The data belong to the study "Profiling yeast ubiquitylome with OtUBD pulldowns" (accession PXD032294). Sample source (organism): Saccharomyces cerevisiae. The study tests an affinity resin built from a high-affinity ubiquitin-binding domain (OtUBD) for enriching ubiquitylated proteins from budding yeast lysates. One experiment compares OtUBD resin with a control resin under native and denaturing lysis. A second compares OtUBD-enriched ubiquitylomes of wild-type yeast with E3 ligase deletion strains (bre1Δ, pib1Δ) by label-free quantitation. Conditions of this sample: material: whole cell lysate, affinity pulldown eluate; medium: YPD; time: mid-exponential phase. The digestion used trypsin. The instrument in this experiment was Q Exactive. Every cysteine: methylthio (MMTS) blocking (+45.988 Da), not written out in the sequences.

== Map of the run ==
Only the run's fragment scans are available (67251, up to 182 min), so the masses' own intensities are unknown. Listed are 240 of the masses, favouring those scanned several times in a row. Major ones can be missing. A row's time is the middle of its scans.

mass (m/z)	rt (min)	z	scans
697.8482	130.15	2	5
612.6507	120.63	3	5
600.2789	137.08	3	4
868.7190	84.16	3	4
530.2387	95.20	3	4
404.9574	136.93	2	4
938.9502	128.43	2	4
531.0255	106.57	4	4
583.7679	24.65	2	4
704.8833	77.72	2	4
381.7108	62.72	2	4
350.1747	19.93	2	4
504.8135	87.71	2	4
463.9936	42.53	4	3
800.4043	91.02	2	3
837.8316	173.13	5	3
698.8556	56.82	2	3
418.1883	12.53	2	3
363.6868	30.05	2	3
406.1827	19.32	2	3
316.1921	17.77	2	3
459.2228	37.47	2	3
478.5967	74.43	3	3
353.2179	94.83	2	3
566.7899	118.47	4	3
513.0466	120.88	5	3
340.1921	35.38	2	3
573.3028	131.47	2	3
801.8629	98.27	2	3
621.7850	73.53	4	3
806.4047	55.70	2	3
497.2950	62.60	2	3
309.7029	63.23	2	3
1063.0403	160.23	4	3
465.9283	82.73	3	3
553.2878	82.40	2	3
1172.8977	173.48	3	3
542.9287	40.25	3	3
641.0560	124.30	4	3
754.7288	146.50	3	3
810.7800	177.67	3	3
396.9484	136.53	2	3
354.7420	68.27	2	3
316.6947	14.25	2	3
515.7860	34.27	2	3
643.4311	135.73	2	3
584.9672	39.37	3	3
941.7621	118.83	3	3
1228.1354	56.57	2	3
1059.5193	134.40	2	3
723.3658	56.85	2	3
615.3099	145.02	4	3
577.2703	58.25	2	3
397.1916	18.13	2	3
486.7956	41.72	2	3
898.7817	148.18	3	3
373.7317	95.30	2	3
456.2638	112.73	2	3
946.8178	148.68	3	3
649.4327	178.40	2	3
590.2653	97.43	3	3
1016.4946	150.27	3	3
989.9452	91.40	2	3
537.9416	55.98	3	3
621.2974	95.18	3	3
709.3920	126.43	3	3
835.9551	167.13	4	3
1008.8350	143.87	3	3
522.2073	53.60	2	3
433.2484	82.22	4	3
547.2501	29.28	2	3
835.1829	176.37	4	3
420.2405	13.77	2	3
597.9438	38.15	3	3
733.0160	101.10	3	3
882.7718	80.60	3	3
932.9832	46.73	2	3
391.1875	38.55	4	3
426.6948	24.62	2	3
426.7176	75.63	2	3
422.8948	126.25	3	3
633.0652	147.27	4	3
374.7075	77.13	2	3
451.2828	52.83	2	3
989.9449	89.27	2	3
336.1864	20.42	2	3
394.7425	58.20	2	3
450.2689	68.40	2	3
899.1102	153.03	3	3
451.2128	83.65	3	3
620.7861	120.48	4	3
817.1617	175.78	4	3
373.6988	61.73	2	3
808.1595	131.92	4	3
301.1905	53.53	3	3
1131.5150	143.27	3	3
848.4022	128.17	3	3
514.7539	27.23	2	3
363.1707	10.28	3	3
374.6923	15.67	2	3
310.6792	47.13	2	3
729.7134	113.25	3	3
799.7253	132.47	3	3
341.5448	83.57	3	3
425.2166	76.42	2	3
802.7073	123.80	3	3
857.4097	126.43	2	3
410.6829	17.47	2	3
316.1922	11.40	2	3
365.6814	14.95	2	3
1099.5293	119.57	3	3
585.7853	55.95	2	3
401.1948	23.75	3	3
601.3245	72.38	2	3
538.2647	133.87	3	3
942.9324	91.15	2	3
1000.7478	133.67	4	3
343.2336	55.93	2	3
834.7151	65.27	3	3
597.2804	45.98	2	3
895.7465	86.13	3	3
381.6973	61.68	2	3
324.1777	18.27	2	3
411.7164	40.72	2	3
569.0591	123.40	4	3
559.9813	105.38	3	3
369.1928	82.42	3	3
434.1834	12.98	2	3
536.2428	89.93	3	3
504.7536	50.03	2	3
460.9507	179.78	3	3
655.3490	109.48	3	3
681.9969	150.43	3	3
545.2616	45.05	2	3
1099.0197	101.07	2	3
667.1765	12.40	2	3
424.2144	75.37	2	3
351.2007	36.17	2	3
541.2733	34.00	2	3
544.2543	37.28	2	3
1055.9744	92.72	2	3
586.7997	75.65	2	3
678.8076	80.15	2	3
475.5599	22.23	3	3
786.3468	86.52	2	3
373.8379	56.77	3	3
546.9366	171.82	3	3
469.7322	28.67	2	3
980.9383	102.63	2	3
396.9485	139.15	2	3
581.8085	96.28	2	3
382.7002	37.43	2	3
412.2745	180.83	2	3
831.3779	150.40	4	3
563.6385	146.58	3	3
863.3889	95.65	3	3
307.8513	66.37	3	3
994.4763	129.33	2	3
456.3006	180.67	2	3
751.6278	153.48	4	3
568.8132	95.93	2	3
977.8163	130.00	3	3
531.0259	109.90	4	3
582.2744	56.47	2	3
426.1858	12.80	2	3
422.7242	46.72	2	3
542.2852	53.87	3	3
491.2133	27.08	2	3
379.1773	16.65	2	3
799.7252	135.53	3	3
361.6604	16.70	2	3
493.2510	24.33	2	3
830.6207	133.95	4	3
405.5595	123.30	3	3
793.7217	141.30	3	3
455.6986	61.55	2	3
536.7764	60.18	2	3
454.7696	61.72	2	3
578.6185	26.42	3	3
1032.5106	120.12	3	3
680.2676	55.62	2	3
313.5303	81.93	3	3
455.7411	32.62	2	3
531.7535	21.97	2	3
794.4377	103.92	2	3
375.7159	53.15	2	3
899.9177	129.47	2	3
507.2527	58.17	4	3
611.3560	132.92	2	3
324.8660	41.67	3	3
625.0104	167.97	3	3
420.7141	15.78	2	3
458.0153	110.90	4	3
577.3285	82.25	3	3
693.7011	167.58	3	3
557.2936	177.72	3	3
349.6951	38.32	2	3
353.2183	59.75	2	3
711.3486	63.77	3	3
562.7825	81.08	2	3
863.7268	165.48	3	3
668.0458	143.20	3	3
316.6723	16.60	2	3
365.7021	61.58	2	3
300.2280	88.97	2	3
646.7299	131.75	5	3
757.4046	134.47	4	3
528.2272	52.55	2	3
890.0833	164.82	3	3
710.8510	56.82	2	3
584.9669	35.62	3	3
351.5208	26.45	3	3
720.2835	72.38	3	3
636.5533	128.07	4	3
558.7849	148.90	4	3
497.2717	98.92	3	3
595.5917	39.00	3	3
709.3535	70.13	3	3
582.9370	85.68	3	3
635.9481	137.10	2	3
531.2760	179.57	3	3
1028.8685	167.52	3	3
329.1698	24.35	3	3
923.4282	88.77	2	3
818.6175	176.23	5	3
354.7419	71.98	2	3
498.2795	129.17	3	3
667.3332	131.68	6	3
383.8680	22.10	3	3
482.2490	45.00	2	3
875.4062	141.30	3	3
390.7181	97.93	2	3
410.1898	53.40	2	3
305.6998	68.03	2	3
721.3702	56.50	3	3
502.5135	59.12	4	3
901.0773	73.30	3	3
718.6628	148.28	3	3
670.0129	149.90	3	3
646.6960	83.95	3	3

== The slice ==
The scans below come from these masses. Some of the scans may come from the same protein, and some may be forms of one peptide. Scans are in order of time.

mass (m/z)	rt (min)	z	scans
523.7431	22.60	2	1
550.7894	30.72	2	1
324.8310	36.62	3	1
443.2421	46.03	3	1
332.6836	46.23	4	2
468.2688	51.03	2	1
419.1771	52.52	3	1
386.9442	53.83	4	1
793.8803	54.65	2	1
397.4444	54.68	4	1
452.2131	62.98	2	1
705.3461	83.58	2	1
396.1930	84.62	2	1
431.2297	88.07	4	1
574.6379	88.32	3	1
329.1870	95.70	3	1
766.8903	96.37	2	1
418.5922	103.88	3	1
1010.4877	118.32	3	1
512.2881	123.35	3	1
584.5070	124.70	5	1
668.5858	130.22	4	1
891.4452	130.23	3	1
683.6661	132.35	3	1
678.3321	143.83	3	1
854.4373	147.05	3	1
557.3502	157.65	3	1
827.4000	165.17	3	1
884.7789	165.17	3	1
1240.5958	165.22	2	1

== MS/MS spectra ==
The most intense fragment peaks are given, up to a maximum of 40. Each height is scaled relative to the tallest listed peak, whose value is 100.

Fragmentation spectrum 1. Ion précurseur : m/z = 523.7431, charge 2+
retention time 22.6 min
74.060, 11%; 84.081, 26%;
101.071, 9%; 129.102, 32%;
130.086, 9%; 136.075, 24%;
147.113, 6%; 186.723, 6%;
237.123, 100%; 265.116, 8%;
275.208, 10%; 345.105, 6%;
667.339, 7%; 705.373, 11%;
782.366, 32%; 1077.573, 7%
What each peak is: y1+ (147.113), y2+ (275.208), y5+ (667.339), y6+ (782.366), b2+ (265.116), y1-H2O+ (129.102), y1-NH3+ (130.086), a1+ (74.060), a2+ (237.123), internal DND (345.105), immonium K-NH3 (84.081), immonium Y (136.075)
Proposed sequence: TYDNDYKK (99%)

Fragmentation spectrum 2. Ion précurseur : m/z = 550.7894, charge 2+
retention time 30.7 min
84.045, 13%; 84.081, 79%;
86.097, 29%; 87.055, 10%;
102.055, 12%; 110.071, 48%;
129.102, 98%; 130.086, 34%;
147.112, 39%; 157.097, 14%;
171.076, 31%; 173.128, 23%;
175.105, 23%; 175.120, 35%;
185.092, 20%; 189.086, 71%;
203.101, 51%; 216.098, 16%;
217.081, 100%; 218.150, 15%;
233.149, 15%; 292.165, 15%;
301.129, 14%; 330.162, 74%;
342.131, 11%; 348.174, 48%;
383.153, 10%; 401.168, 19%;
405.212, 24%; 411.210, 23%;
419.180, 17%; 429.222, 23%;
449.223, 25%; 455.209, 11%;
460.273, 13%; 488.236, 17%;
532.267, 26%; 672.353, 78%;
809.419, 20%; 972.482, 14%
What each peak is: y1+ (147.112), y2+ (218.150), y4+ (460.273), y6+ (672.353), y7+ (809.419), y7++ (405.212), y8+ (972.482), b2+ (292.165), b3+ (429.222), y1-H2O+ (129.102), y1-NH3+ (130.086), b3-H2O+ (411.210), internal PDE (342.131), immonium E-H2O (84.045), immonium K-NH3 (84.081), immonium L/I (86.097), immonium E (102.055), immonium H (110.071)
Proposed sequence: KYHPDELAK (99%)

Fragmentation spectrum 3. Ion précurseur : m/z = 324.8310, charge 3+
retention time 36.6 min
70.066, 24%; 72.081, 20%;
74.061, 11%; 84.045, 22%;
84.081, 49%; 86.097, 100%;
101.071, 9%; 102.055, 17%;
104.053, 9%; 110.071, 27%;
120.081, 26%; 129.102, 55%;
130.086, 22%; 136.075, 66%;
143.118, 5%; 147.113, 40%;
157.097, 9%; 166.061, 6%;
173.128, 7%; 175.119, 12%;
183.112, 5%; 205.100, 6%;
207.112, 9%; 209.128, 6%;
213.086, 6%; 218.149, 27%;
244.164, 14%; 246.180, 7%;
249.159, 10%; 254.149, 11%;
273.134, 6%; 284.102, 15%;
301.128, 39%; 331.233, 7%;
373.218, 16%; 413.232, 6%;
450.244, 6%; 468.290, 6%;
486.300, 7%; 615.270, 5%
Relative to scan 2, the neutral mass is about 128.09 Da lighter. Shared peaks include that scan's y1+ and y2+. Moved by the same mass: that scan's b3+ to 301.128 (b2+ here).
What each peak is: y1+ (147.113), y1++ (74.061), y2+ (218.149), y3+ (331.233), b2+ (301.128), y1-H2O+ (129.102), y1-NH3+ (130.086), a2+ (273.134), internal PD (213.086), immonium P (70.066), immonium E-H2O (84.045), immonium K-NH3 (84.081), immonium L/I (86.097), immonium E (102.055), immonium H (110.071), immonium Y (136.075)
Proposed sequence: YHPDELAK (90%)

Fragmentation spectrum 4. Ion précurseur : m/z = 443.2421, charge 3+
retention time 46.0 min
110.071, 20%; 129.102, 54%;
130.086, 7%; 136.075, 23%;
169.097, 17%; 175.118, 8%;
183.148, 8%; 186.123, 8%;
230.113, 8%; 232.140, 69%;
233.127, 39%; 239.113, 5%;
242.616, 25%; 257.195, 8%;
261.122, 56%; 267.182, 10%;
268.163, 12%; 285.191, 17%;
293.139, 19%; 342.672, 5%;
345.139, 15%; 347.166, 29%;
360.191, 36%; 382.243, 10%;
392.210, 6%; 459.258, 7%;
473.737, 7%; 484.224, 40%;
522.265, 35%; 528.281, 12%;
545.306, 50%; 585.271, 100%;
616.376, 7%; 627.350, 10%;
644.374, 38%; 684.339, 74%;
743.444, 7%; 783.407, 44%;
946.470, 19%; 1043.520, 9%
What each peak is: y1+ (175.118), y2+ (232.140), y3+ (347.166), y4+ (484.224), y4++ (242.616), y5+ (585.271), y5++ (293.139), y6+ (684.339), y6++ (342.672), y7+ (783.407), y7++ (392.210), y8+ (946.470), y8++ (473.737), y9+ (1043.520), y9++ (522.265), b2+ (186.123), b3+ (285.191), b4+ (382.243), b5+ (545.306), b6+ (644.374), b7+ (743.444), b2-NH3+ (169.097), b3-H2O+ (267.182), b3-NH3+ (268.163), b5-NH3+ (528.281), b6-NH3+ (627.350), a3+ (257.195), a6+ (616.376), internal PY-CO (233.127), internal TH (239.113), internal PY (261.122), internal VPY (360.191), internal VPYV (459.258), immonium H (110.071), immonium Y (136.075)
Proposed sequence: KGVPYVVTHDGR (99%)

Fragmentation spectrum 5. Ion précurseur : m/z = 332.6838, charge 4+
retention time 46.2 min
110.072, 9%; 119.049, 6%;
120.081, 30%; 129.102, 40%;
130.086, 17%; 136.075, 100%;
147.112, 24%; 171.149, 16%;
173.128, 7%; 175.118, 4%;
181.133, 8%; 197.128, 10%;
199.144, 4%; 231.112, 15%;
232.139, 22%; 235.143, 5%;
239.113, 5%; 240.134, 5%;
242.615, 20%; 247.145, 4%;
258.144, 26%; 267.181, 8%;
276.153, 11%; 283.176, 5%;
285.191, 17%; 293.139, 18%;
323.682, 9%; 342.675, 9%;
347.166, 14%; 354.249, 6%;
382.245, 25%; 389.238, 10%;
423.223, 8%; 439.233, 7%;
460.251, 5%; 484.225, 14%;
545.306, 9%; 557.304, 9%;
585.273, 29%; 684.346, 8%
The same neutral mass as scan 4, at another charge and at about the same time. The peaks in common include that scan's y2+, y3+, y4+, y4++, y5+, y5++, y6+ and y6++.
What each peak is: y1+ (175.118), y2+ (232.139), y3+ (347.166), y4+ (484.225), y4++ (242.615), y5+ (585.273), y5++ (293.139), y6+ (684.346), y6++ (342.675), b3+ (285.191), b4+ (382.245), b5+ (545.306), b3-H2O+ (267.181), a4+ (354.249), internal VV-CO (171.149), internal VP (197.128), internal VV (199.144), internal TH (239.113), immonium H (110.072), immonium Y (136.075)
Proposed sequence: KGVPYVVTHDGR (99%)

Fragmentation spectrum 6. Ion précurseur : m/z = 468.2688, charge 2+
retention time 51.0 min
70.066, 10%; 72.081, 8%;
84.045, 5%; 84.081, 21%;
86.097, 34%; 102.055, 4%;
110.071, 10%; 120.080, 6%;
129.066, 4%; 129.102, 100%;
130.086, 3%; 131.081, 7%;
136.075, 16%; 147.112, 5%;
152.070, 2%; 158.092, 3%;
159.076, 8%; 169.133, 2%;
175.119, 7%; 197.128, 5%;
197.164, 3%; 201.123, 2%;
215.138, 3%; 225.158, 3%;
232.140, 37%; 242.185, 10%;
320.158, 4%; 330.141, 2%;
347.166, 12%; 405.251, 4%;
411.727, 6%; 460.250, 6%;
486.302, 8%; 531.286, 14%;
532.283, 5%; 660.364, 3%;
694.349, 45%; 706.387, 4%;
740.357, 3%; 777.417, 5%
What each peak is: y1+ (175.119), y2+ (232.140), y3+ (347.166), y4+ (460.250), y5+ (531.286), y6+ (694.349), y7++ (411.727), b2+ (242.185), b3+ (405.251), y1-NH3+ (158.092), y3-NH3+ (330.141), b2-NH3+ (225.158), immonium K-NH3 (84.081), immonium L/I (86.097), immonium Y (136.075)
Proposed sequence: LKYALN[Deamidated]GR (99%)

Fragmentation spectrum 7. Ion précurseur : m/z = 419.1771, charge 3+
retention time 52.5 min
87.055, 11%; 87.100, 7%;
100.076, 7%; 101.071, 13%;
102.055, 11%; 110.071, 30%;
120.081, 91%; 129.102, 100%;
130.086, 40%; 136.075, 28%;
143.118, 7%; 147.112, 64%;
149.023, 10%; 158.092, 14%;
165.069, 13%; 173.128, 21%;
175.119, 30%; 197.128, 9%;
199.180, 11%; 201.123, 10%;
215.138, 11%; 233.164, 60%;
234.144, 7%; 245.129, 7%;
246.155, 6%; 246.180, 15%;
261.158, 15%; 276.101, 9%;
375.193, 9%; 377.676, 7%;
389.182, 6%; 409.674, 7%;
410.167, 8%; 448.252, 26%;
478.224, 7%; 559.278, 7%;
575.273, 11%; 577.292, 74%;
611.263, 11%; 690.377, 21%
What each peak is: none made
Proposed sequence: no reliable match

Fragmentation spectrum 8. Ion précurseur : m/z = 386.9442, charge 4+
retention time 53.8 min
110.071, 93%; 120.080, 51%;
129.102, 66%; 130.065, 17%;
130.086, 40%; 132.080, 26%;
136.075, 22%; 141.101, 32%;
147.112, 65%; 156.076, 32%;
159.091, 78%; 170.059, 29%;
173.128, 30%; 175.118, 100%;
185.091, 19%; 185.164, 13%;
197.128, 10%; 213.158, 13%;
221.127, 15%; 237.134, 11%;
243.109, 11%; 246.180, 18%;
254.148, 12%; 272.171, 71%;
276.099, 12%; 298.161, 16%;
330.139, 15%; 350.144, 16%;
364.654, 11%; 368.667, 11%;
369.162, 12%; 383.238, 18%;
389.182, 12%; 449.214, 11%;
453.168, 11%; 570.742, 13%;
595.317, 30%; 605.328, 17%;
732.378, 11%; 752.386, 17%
What each peak is: y1+ (147.112), y2+ (246.180), y3+ (383.238), y5+ (595.317), y5++ (298.161), y6+ (732.378), y1-H2O+ (129.102), y1-NH3+ (130.086), a2+ (272.171), internal HV (237.134), internal HPD (350.144), internal PDHV (449.214), immonium H (110.071), immonium F (120.080), immonium W (159.091)
Proposed sequence: LWNNFHHPDHVK isolated at M+1 (85%)

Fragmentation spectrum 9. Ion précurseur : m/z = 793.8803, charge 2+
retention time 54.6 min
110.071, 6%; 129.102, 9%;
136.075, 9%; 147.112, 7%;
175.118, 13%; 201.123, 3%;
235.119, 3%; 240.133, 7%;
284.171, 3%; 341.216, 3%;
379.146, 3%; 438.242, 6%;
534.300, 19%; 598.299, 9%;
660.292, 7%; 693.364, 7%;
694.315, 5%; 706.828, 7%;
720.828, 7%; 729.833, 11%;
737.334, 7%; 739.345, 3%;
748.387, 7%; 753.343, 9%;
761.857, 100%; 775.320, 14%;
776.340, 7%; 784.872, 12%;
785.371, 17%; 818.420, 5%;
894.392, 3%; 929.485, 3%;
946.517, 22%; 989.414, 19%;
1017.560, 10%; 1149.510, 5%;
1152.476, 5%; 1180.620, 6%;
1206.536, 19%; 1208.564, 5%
What each peak is: y1+ (147.112), y2+ (284.171), y4+ (438.242), y7+ (693.364), y9+ (946.517), y10+ (1017.560), y11+ (1180.620), y14++ (737.334), b2+ (201.123), b8+ (894.392), b11+ (1149.510), b12+ (1206.536), b14++ (720.828), y1-H2O+ (129.102), y9-NH3+ (929.485), b3-H2O+ (240.133), prec-H2O++ (784.872), prec-NH3++ (785.371), immonium H (110.071), immonium Y (136.075)
Proposed sequence: LSGCYAPRPSAGPHK (99%)

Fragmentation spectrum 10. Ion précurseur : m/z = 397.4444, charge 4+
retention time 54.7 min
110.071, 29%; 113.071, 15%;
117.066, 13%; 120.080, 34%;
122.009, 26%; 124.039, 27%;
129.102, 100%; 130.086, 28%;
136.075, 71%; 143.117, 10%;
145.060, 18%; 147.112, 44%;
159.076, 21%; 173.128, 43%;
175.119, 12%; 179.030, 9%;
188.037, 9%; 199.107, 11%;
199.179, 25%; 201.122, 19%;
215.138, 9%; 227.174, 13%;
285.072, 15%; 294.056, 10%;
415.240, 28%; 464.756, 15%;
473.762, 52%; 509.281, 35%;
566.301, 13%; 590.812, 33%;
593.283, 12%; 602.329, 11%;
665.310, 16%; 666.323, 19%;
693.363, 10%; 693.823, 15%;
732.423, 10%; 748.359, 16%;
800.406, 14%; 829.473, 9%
The same neutral mass as scan 9, at another charge and at about the same time. Shared peaks include scan 9's b2+, y1+ and y7+.
What each peak is: y1+ (147.112), y5+ (509.281), y7+ (693.363), y9++ (473.762), y11++ (590.812), y12++ (665.310), y13++ (693.823), b2+ (201.122), y1-H2O+ (129.102), y1-NH3+ (130.086), y9-H2O++ (464.756), a2+ (173.128), internal SG-CO (117.066), internal SG (145.060), internal SA (159.076), internal SGC (294.056), internal PRPSAG (566.301), immonium H (110.071), immonium Y (136.075)
Proposed sequence: LSGCYAPRPSAGPHK (99%)

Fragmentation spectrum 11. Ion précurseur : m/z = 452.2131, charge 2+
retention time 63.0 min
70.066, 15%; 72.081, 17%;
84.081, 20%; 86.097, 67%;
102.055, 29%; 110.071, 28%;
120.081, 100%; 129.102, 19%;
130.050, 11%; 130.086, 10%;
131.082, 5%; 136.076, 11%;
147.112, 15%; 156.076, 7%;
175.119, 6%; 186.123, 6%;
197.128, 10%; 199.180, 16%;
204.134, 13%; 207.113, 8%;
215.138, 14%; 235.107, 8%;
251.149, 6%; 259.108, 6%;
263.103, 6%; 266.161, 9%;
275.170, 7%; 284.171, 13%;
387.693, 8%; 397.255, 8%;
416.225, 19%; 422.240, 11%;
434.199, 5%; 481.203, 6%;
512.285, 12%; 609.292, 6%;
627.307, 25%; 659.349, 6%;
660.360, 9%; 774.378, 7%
What each peak is: y1+ (147.112), y2+ (284.171), y3+ (397.255), y4+ (512.285), y5+ (627.307), y6+ (774.378), y6++ (387.693), b1+ (130.050), y1-H2O+ (129.102), y1-NH3+ (130.086), y2-H2O+ (266.161), b2-H2O+ (259.108), a1+ (102.055), internal FD-CO (235.107), internal LH (251.149), internal FD (263.103), internal DDLH (481.203), immonium K-NH3 (84.081), immonium L/I (86.097), immonium H (110.071), immonium F (120.081)
Proposed sequence: [Acetyl]-SFDDLHK (99%)

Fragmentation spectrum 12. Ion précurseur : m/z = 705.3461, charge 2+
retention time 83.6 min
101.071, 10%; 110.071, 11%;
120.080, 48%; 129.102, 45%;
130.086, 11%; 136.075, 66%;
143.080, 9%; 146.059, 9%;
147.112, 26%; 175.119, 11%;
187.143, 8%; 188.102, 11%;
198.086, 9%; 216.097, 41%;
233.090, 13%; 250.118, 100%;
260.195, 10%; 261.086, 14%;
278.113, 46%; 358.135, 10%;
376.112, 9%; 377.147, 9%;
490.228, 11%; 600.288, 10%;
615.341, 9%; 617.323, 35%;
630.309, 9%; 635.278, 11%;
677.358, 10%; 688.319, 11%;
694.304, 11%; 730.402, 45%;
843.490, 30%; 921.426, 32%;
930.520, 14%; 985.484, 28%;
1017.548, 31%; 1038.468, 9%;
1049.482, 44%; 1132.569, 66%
What each peak is: y1+ (147.112), y2+ (260.195), y5+ (617.323), y6+ (730.402), y7+ (843.490), y8+ (930.520), y9+ (1017.548), y10+ (1132.569), b2+ (278.113), y1-H2O+ (129.102), y1-NH3+ (130.086), y5-NH3+ (600.288), b2-NH3+ (261.086), b3-NH3+ (376.112), a2+ (250.118), internal NQD (358.135), immonium Q (101.071), immonium Y (136.075)
Proposed sequence: NYDSSIINQDIK (99%)

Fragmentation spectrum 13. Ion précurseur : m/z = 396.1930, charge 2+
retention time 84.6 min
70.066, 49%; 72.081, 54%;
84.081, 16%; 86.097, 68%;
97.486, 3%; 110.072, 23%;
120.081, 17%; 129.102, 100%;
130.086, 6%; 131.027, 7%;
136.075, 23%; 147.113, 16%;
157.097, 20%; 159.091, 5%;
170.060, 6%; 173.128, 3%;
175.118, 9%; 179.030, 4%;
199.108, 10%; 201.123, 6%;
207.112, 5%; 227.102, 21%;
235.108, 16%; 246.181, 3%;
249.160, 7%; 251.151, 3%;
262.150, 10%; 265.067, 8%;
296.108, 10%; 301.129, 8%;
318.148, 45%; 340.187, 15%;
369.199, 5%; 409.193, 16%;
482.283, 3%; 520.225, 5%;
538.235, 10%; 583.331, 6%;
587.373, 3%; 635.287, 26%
What each peak is: y1+ (147.113), y2+ (296.108), y3+ (409.193), y4+ (538.235), y5+ (635.287), y5++ (318.148), b2+ (157.097), y1-NH3+ (130.086), y4-H2O+ (520.225), a2+ (129.102), internal PE-CO (199.108), internal PE (227.102), internal PEL (340.187), immonium P (70.066), immonium V (72.081), immonium K-NH3 (84.081), immonium L/I (86.097)
Proposed sequence: GVPELCK (99%)

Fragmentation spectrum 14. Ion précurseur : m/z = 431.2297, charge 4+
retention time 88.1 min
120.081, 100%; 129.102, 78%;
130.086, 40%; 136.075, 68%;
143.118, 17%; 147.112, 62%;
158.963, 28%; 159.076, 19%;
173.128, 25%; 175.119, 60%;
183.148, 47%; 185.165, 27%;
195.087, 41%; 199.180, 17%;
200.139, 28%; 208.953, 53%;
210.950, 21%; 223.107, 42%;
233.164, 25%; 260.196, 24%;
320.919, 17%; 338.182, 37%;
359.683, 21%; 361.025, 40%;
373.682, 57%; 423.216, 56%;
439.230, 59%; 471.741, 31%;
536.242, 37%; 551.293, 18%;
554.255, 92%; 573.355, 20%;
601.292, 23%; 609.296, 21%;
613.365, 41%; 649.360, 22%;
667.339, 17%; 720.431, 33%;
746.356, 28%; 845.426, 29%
What each peak is: y1+ (175.119), y2+ (338.182), y3+ (439.230), y4+ (554.255), y5+ (667.339), b2+ (195.087), b6+ (609.296), b7+ (746.356), b7++ (373.682), b8+ (845.426), b8++ (423.216), b9++ (471.741), y4-H2O+ (536.242), immonium Y (136.075)
Proposed sequence: GHITEAHVPIIDTYR (99%)

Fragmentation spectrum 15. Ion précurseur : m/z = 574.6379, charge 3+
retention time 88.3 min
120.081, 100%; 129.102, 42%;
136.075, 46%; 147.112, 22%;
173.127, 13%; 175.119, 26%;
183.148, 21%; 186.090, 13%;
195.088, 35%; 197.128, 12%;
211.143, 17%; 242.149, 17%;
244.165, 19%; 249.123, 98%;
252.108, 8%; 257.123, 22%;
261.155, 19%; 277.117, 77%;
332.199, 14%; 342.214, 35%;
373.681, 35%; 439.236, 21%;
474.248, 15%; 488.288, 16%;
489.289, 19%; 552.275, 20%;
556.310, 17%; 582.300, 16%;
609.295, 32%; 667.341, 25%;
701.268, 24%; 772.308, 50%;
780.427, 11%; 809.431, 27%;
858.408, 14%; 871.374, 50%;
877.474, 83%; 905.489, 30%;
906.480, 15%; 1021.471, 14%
Same neutral mass as scan 14, at another charge and at about the same time. The peaks in common include that scan's b2+, b6+, b7++, y1+, y3+ and y5+.
What each peak is: y1+ (175.119), y3+ (439.236), y5+ (667.341), y6+ (780.427), y7+ (877.474), b2+ (195.088), b6+ (609.295), b7++ (373.681), immonium Y (136.075)
Proposed sequence: GHITEAHVPIIDTYR (99%)

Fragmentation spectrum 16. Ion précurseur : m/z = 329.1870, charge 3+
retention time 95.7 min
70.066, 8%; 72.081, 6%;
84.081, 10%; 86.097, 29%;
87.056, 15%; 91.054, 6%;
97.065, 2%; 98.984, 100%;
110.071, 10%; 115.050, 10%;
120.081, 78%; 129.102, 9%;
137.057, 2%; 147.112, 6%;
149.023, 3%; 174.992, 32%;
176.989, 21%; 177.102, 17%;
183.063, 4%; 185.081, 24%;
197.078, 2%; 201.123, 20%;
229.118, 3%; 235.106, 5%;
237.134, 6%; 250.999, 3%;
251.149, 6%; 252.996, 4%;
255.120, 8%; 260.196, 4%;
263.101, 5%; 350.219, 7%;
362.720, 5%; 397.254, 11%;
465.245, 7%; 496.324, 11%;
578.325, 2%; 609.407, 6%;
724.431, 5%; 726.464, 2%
What each peak is: y1+ (147.112), y2+ (260.196), y3+ (397.254), y4+ (496.324), y5+ (609.407), y6+ (724.431), y6++ (362.720), b2+ (115.050), y1-H2O+ (129.102), a2+ (87.056), internal LVH (350.219), internal DLVH (465.245), immonium V (72.081), immonium K-NH3 (84.081), immonium L/I (86.097), immonium H (110.071), immonium F (120.081)
Proposed sequence: GGFDLVHIK (99%)

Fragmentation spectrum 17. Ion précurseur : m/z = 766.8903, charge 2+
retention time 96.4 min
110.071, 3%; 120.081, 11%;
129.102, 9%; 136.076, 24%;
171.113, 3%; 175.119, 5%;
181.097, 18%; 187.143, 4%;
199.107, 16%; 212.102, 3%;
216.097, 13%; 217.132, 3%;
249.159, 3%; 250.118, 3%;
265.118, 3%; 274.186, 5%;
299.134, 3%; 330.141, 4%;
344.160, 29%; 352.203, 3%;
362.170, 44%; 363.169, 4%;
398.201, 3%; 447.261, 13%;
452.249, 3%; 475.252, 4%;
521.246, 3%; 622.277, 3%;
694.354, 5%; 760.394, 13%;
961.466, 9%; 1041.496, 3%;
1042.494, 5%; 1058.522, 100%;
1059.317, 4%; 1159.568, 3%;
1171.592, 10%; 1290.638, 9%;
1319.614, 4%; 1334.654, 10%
What each peak is: y1+ (175.119), y2+ (274.186), y6+ (760.394), y8+ (961.466), y9+ (1058.522), y10+ (1171.592), y11+ (1334.654), b2+ (199.107), b3+ (362.170), b4+ (475.252), y9-NH3+ (1041.496), y9-NH3++ (521.246), b2-H2O+ (181.097), b3-H2O+ (344.160), a2+ (171.113), a4+ (447.261), internal PN (212.102), internal TY (265.118), internal PNS (299.134), immonium Y (136.076)
Proposed sequence: PTYLPNSPYPEVR (99%)

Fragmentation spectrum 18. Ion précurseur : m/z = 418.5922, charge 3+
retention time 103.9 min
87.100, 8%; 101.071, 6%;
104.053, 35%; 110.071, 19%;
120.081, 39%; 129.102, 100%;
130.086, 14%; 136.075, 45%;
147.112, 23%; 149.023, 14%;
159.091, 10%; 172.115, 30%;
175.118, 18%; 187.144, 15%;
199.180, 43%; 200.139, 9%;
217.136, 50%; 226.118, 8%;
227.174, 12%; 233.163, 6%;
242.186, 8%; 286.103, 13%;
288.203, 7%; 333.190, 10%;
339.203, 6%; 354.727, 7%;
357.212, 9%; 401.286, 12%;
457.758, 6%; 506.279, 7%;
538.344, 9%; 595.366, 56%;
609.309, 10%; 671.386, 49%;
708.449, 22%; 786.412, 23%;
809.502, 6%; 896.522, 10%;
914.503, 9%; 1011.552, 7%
What each peak is: y1+ (147.112), y2+ (333.190), y5+ (671.386), y6+ (786.412), y7+ (914.503), y7++ (457.758), b2+ (227.174), y1-H2O+ (129.102), y1-NH3+ (130.086), a2+ (199.180), internal PQL (339.203), internal LKD (357.212), immonium Q (101.071), immonium W (159.091)
Proposed sequence: IILKDPQLWK (99%)
Looks chimeric with: MIDSTLGHILR, 3+, precursor 419.23. Ions: y1+ (175.118), y2+ (288.203), y3+ (401.286), y4+ (538.344), y5+ (595.366), y6+ (708.449), y8+ (896.522), y9+ (1011.552)

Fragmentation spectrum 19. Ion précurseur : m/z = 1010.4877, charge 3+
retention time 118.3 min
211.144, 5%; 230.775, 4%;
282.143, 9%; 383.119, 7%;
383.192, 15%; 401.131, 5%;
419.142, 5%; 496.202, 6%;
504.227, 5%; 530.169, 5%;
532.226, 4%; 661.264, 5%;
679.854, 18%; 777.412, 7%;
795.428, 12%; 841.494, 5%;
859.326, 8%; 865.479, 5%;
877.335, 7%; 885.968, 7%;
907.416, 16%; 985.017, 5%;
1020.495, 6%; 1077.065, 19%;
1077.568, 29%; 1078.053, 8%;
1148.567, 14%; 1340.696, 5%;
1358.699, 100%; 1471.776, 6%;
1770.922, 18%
What each peak is: y7+ (907.416), y8+ (1020.495), y9+ (1148.567), y11+ (1358.699), y11++ (679.854), y12+ (1471.776), y15+ (1770.922), y15++ (885.968), y17++ (985.017), y19++ (1077.065), b4+ (419.142), b5+ (532.226), b6+ (661.264), b8+ (877.335), y11-H2O+ (1340.696), b4-H2O+ (401.131), b8-H2O+ (859.326), a5+ (504.227), internal IP (211.144), internal PSP (282.143), internal PSPT (383.192), y19++ isotope (1077.568)
Proposed sequence: ESDSLESEPSPTPTTIPIQINMEEEKK (90%)

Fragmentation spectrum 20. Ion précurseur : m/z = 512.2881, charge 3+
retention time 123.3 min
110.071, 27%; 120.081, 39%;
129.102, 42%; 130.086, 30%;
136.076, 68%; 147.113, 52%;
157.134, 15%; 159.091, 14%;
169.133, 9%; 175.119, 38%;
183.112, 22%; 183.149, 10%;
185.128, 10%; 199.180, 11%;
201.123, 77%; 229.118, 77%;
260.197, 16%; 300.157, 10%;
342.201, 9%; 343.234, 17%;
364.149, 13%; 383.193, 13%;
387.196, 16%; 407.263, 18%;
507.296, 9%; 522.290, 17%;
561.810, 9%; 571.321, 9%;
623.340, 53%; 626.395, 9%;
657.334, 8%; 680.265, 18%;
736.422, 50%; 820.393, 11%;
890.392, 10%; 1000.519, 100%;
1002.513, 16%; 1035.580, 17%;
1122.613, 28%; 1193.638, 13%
What each peak is: y1+ (147.113), y2+ (260.197), y3+ (407.263), y4+ (522.290), y5+ (623.340), y6+ (736.422), y8+ (1035.580), y9+ (1122.613), y9++ (561.810), b2+ (229.118), b3+ (342.201), y1-H2O+ (129.102), y1-NH3+ (130.086), a2+ (201.123), internal LA-CO (157.134), internal LA (185.128), internal DLA (300.157), internal TDF (364.149), internal SGK[GG] (387.196), immonium F (120.081)
Proposed sequence: IDLASGK[GG]ITDFIK (85%)

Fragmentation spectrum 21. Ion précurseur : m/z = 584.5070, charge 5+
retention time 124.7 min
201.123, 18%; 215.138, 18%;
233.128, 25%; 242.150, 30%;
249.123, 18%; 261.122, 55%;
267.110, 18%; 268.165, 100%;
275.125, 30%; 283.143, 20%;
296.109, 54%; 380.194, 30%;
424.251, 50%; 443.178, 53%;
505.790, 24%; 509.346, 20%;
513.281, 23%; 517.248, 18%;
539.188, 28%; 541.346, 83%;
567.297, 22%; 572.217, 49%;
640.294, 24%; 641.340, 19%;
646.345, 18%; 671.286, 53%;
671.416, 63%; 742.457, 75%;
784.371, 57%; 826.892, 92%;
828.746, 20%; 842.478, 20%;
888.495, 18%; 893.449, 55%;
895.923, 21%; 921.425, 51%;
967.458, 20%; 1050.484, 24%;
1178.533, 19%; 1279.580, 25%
What each peak is: y2+ (296.109), y3+ (443.178), y4+ (572.217), y5+ (671.286), y6+ (784.371), y7+ (921.425), y8+ (1050.484), y9+ (1178.533), y10+ (1279.580), y10++ (640.294), y13++ (826.892), b5+ (509.346), internal PVA (268.165), internal IEH (380.194), internal IEHH (517.248)
Proposed sequence: IKPVALQIEHHPYLTQEHLVEFCK (90%)

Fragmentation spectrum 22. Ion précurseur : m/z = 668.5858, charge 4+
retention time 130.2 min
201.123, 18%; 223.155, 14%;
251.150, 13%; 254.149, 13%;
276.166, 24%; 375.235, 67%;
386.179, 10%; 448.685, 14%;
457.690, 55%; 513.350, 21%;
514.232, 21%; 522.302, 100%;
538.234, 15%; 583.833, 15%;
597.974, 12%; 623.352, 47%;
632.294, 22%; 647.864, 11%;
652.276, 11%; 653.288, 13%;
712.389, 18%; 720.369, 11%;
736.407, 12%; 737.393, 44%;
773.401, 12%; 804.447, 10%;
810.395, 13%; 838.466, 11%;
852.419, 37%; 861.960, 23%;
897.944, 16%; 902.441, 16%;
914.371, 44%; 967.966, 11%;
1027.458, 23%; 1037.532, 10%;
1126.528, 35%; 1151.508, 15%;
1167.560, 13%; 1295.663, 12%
What each peak is: y2+ (276.166), y3+ (375.235), y4+ (522.302), y5+ (623.352), y6+ (737.393), y7+ (852.419), y10+ (1167.560), y11+ (1295.663), y13++ (773.401), b4+ (538.234), b6+ (652.276), b8+ (914.371), b8++ (457.690), b9+ (1027.458), b9++ (514.232), b10+ (1126.528), b11++ (632.294), b14++ (810.395), b17++ (967.966), y6-NH3+ (720.369), b8-H2O++ (448.685), internal SL (201.123), internal HI-CO (223.155), internal HI (251.150)
Proposed sequence: ERHDGGFDLVHIKDSLDNTFVTR (99%)

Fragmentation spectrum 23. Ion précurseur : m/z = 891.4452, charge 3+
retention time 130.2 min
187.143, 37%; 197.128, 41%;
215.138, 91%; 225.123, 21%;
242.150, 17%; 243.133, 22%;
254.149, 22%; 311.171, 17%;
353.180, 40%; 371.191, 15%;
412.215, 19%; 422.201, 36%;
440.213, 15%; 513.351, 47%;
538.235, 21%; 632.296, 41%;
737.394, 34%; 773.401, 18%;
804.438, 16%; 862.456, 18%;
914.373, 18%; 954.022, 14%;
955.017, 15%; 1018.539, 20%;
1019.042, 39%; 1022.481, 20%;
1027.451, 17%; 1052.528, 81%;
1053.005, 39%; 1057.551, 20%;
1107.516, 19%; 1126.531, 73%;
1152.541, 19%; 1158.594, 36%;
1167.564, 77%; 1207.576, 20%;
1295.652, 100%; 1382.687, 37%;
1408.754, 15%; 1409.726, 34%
What each peak is: y6+ (737.394), y9+ (1052.528), y10+ (1167.564), y11+ (1295.652), y12+ (1408.754), y13++ (773.401), b4+ (538.235), b8+ (914.373), b9+ (1027.451), b10+ (1126.531), b11++ (632.296)
Proposed sequence: ERHDGGFDLVHIKDSLDNTFVTR isolated at M+1 (90%)

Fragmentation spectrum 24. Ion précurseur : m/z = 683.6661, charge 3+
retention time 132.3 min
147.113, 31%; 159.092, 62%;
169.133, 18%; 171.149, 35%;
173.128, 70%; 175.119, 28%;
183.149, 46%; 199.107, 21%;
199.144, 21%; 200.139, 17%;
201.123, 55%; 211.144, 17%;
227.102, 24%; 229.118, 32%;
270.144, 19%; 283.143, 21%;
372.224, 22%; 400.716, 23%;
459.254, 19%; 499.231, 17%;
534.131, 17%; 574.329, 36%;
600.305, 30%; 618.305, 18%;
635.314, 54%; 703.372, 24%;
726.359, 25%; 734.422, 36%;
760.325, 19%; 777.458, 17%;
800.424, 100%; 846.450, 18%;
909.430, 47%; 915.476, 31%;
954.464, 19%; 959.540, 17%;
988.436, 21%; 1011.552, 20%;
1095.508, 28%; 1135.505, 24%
What each peak is: y1+ (147.113), y5+ (618.305), y8+ (909.430), y9+ (1095.508), b4+ (499.231), b6+ (726.359), b8+ (954.464), y5-H2O+ (600.305), immonium W (159.092)
Proposed sequence: THM[Oxidation]IINVEWGSFDNELK (90%)

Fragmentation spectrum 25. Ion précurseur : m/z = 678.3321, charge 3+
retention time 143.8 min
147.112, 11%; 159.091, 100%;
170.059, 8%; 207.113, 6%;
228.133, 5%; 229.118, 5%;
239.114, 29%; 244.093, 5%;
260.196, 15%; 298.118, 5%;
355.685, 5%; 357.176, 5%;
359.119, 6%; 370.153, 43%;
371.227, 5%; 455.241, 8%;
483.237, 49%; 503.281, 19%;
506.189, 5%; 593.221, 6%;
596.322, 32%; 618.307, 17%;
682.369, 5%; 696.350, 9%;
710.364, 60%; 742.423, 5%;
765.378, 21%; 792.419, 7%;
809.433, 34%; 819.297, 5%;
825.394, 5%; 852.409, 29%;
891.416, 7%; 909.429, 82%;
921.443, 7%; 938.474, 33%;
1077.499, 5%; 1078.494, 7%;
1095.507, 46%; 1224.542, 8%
Relative to scan 24, the neutral mass is about 16.00 Da lighter. Recurring here: that scan's y1+, y5+, y8+ and y9+. Moved by the same mass: that scan's b4+ to 483.237, b6+ to 710.364, b8+ to 938.474.
What each peak is: y1+ (147.112), y2+ (260.196), y4+ (503.281), y5+ (618.307), y6+ (765.378), y7+ (852.409), y8+ (909.429), y9+ (1095.507), y10+ (1224.542), b2+ (239.114), b3+ (370.153), b4+ (483.237), b5+ (596.322), b6+ (710.364), b6++ (355.685), b7+ (809.433), b8+ (938.474), y3-H2O+ (371.227), y8-H2O+ (891.416), y9-H2O+ (1077.499), b8-NH3+ (921.443), a4+ (455.241), a6+ (682.369), internal IN (228.133), internal VE (229.118), internal NE (244.093), internal NEL (357.176), internal DNE (359.119), internal FDNE (506.189), immonium W (159.091)
Proposed sequence: THMIINVEWGSFDNELK (99%)

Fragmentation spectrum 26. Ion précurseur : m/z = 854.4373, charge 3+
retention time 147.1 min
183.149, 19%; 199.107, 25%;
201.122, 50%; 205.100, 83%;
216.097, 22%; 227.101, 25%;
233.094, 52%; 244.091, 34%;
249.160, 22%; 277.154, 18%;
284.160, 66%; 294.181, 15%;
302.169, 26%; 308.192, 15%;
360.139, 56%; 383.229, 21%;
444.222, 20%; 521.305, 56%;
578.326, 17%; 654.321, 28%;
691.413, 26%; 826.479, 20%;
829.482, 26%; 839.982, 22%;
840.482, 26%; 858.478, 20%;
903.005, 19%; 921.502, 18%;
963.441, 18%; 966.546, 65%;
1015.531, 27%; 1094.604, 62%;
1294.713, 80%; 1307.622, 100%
What each peak is: y7+ (829.482), y8+ (966.546), y9+ (1094.604), y11+ (1294.713), y15++ (839.982), y16++ (921.502), b2+ (233.094), a2+ (205.100), y15++ isotope (840.482)
Proposed sequence: TMNEENYGTLISIQHLQSIVNR isolated at M+1 (85%)

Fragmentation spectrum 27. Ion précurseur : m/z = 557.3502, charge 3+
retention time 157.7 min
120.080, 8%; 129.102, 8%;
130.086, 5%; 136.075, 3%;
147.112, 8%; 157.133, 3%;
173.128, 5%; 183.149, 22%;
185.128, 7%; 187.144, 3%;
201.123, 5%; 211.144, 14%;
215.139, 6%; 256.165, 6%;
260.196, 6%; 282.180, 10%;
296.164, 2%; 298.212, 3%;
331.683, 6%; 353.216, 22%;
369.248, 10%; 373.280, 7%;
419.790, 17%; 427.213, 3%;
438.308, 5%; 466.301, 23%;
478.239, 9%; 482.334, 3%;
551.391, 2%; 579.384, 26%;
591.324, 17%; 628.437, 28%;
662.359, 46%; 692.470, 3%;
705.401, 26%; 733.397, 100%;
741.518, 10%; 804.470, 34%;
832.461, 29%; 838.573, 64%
What each peak is: y1+ (147.112), y2+ (260.196), y3+ (373.280), y3++ (187.144), y6+ (628.437), y7+ (741.518), y8+ (838.573), y8++ (419.790), b4+ (478.239), b5+ (591.324), b5++ (296.164), b6+ (662.359), b6++ (331.683), b7+ (733.397), b8+ (832.461), y1-H2O+ (129.102), y1-NH3+ (130.086), a7+ (705.401), a8+ (804.470), internal LA-CO (157.133), internal PL-CO (183.149), internal LA (185.128), internal PL (211.144), internal LAA (256.165), internal PLA (282.180), internal AIL (298.212), internal PLAA (353.216), internal LAAI (369.248), internal PLAAI (466.301), internal PLAAIL (579.384), immonium Y (136.075)
Proposed sequence: RSAYLAAVPLAAILIK (65%) / RSAYLAAVPIAAILIK (35%)

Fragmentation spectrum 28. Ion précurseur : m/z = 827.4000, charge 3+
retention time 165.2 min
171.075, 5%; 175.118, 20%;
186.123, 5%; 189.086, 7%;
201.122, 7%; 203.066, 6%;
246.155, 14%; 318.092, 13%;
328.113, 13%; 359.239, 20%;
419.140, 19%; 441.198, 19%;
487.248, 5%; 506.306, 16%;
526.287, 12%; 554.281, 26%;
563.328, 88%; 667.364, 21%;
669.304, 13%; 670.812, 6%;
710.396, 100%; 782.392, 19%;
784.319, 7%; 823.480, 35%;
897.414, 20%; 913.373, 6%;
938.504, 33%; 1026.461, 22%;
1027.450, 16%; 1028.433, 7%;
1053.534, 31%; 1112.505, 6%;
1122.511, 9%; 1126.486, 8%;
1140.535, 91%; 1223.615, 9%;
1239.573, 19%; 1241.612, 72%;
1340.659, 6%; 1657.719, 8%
What each peak is: y1+ (175.118), y2+ (246.155), y3+ (359.239), y4+ (506.306), y5+ (563.328), y6+ (710.396), y7+ (823.480), y8+ (938.504), y9+ (1053.534), y11+ (1241.612), b4+ (441.198), b5+ (554.281), b6+ (667.364), b7+ (782.392), b8+ (897.414), b9+ (1026.461), b11+ (1239.573), a5+ (526.287), internal TS-H2O (171.075), internal TS (189.086), internal VT (201.122), internal SD (203.066), internal SDD (318.092), internal PDD (328.113), internal TSDD (419.140), internal PDDLLD (669.304)
Proposed sequence: IPDDLLDDENVTSDDLFGFLAR (99%)

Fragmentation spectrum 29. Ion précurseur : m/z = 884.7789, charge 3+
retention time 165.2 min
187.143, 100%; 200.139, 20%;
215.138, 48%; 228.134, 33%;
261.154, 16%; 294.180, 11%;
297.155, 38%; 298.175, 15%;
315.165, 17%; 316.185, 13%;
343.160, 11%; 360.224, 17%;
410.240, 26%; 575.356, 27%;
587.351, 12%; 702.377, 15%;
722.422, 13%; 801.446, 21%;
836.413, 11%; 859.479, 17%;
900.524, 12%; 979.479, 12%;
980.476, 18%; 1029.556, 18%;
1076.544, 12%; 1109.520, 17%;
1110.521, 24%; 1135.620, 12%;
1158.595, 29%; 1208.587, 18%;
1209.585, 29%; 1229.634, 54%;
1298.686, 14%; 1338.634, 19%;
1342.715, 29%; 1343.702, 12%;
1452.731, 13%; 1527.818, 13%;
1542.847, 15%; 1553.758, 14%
What each peak is: y2+ (294.180), y5+ (575.356), y6+ (722.422), y7+ (859.479), y9+ (1135.620), y10+ (1298.686), b2+ (215.138), a2+ (187.143)
Proposed sequence: TLSDM[Oxidation]GLDYLDLYYIHFPIAFK isolated at M+1 (90%)

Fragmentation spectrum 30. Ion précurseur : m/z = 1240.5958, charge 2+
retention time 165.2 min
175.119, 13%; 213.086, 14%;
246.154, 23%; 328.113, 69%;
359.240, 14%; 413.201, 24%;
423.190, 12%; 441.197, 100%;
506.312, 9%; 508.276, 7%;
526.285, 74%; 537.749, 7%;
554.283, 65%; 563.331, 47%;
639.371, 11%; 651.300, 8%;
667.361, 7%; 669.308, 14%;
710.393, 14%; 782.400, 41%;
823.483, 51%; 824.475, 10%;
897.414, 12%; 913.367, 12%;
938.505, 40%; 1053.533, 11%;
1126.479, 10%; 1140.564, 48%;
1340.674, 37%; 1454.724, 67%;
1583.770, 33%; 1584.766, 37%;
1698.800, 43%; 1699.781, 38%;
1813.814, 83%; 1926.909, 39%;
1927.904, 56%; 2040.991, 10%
The same neutral mass as scan 28, in a different charge state and at about the same time. Recurring here: scan 28's y2+, y3+, y4+, y5+, y6+, y7+, y8+ and y9+.
What each peak is: y1+ (175.119), y2+ (246.154), y3+ (359.240), y4+ (506.312), y5+ (563.331), y6+ (710.393), y7+ (823.483), y8+ (938.505), y9+ (1053.533), y10+ (1140.564), y12+ (1340.674), y13+ (1454.724), y14+ (1583.770), y15+ (1698.800), y16+ (1813.814), y17+ (1926.909), b4+ (441.197), b5+ (554.283), b6+ (667.361), b7+ (782.400), b8+ (897.414), b4-H2O+ (423.190), a4+ (413.201), a5+ (526.285), a6+ (639.371), internal PD (213.086), internal PDD (328.113), internal PDDLLD (669.308), y14+ isotope (1584.766), y17+ isotope (1927.904)
Proposed sequence: IPDDLLDDENVTSDDLFGFLAR (99%)

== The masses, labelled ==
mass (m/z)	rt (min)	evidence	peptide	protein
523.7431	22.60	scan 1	TYDNDYKK	OPT1
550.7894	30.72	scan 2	KYHPDELAK	GLK1
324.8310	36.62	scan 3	YHPDELAK	GLK1
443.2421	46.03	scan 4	KGVPYVVTHDGR	RPS4B
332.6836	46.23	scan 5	KGVPYVVTHDGR	RPS4B
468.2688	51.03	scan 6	LKYALN[Deamidated]GR	RPS4B
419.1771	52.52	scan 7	unlabelled	-
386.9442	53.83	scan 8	LWNNFHHPDHVK isolated at M+1	GRE3
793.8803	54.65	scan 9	LSGCYAPRPSAGPHK	RPS4B
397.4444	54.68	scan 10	LSGCYAPRPSAGPHK	RPS4B
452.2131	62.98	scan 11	[Acetyl]-SFDDLHK	GLK1
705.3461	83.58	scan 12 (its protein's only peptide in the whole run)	NYDSSIINQDIK	APC5 (rests on one peptide)
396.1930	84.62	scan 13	GVPELCK	SER2
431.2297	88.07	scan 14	GHITEAHVPIIDTYR	GRE3
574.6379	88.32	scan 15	GHITEAHVPIIDTYR	GRE3
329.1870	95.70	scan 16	GGFDLVHIK	RPS4B
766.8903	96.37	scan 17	PTYLPNSPYPEVR	OPT1
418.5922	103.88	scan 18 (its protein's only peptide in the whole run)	IILKDPQLWK	HYM1 (rests on one peptide)
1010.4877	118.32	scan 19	ESDSLESEPSPTPTTIPIQINMEEEKK	OPT1
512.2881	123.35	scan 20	IDLASGK[GG]ITDFIK	RPS4B
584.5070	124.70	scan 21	IKPVALQIEHHPYLTQEHLVEFCK	GRE3
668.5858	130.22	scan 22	ERHDGGFDLVHIKDSLDNTFVTR	RPS4B
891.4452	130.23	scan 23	ERHDGGFDLVHIKDSLDNTFVTR isolated at M+1	RPS4B
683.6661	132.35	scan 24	THM[Oxidation]IINVEWGSFDNELK	GLK1
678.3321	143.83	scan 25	THMIINVEWGSFDNELK	GLK1
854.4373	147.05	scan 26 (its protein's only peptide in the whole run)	TMNEENYGTLISIQHLQSIVNR isolated at M+1	APC5 (rests on one peptide)
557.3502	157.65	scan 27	RSAYLAAVPLAAILIK (I or L uncertain)	GLK1 (or a close relative)
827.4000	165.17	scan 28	IPDDLLDDENVTSDDLFGFLAR	GLK1
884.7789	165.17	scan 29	TLSDM[Oxidation]GLDYLDLYYIHFPIAFK isolated at M+1	GRE3
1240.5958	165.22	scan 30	IPDDLLDDENVTSDDLFGFLAR	GLK1

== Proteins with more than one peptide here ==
- Scans 1, 17 and 19: 3 peptides of Oligopeptide transporter 1 (OPT1, P40897). These scans cover residues 7-33, 79-91 and 776-783 of its 799 residues.
- Scans 2, 3, 11, 24, 25, 27, 28 and 30: 6 peptides of Glucokinase-1 (GLK1, P17709). These scans cover residues 2-8, 113-134, 142-150, 282-298 and 417-432 of its 500 residues. 1 of the peptides could also come from a close relative.
- Scans 4, 5, 6, 9, 10, 16, 20, 22 and 23: 6 peptides of Small ribosomal subunit protein eS4B (RPS4B, P0CX36). These scans cover residues 23-37, 52-59, 134-145, 162-174 and 199-221 of its 261 residues.
- Scans 8, 14, 15, 21 and 29: 4 peptides of NADPH-dependent aldose reductase GRE3 (GRE3, P38715). These scans cover residues 79-90, 96-117, 139-153 and 186-209 of its 327 residues.
- Scans 12 and 26: 2 peptides of Anaphase-promoting complex subunit 5 (APC5, Q08683). These scans cover residues 232-253 and 503-514 of its 685 residues.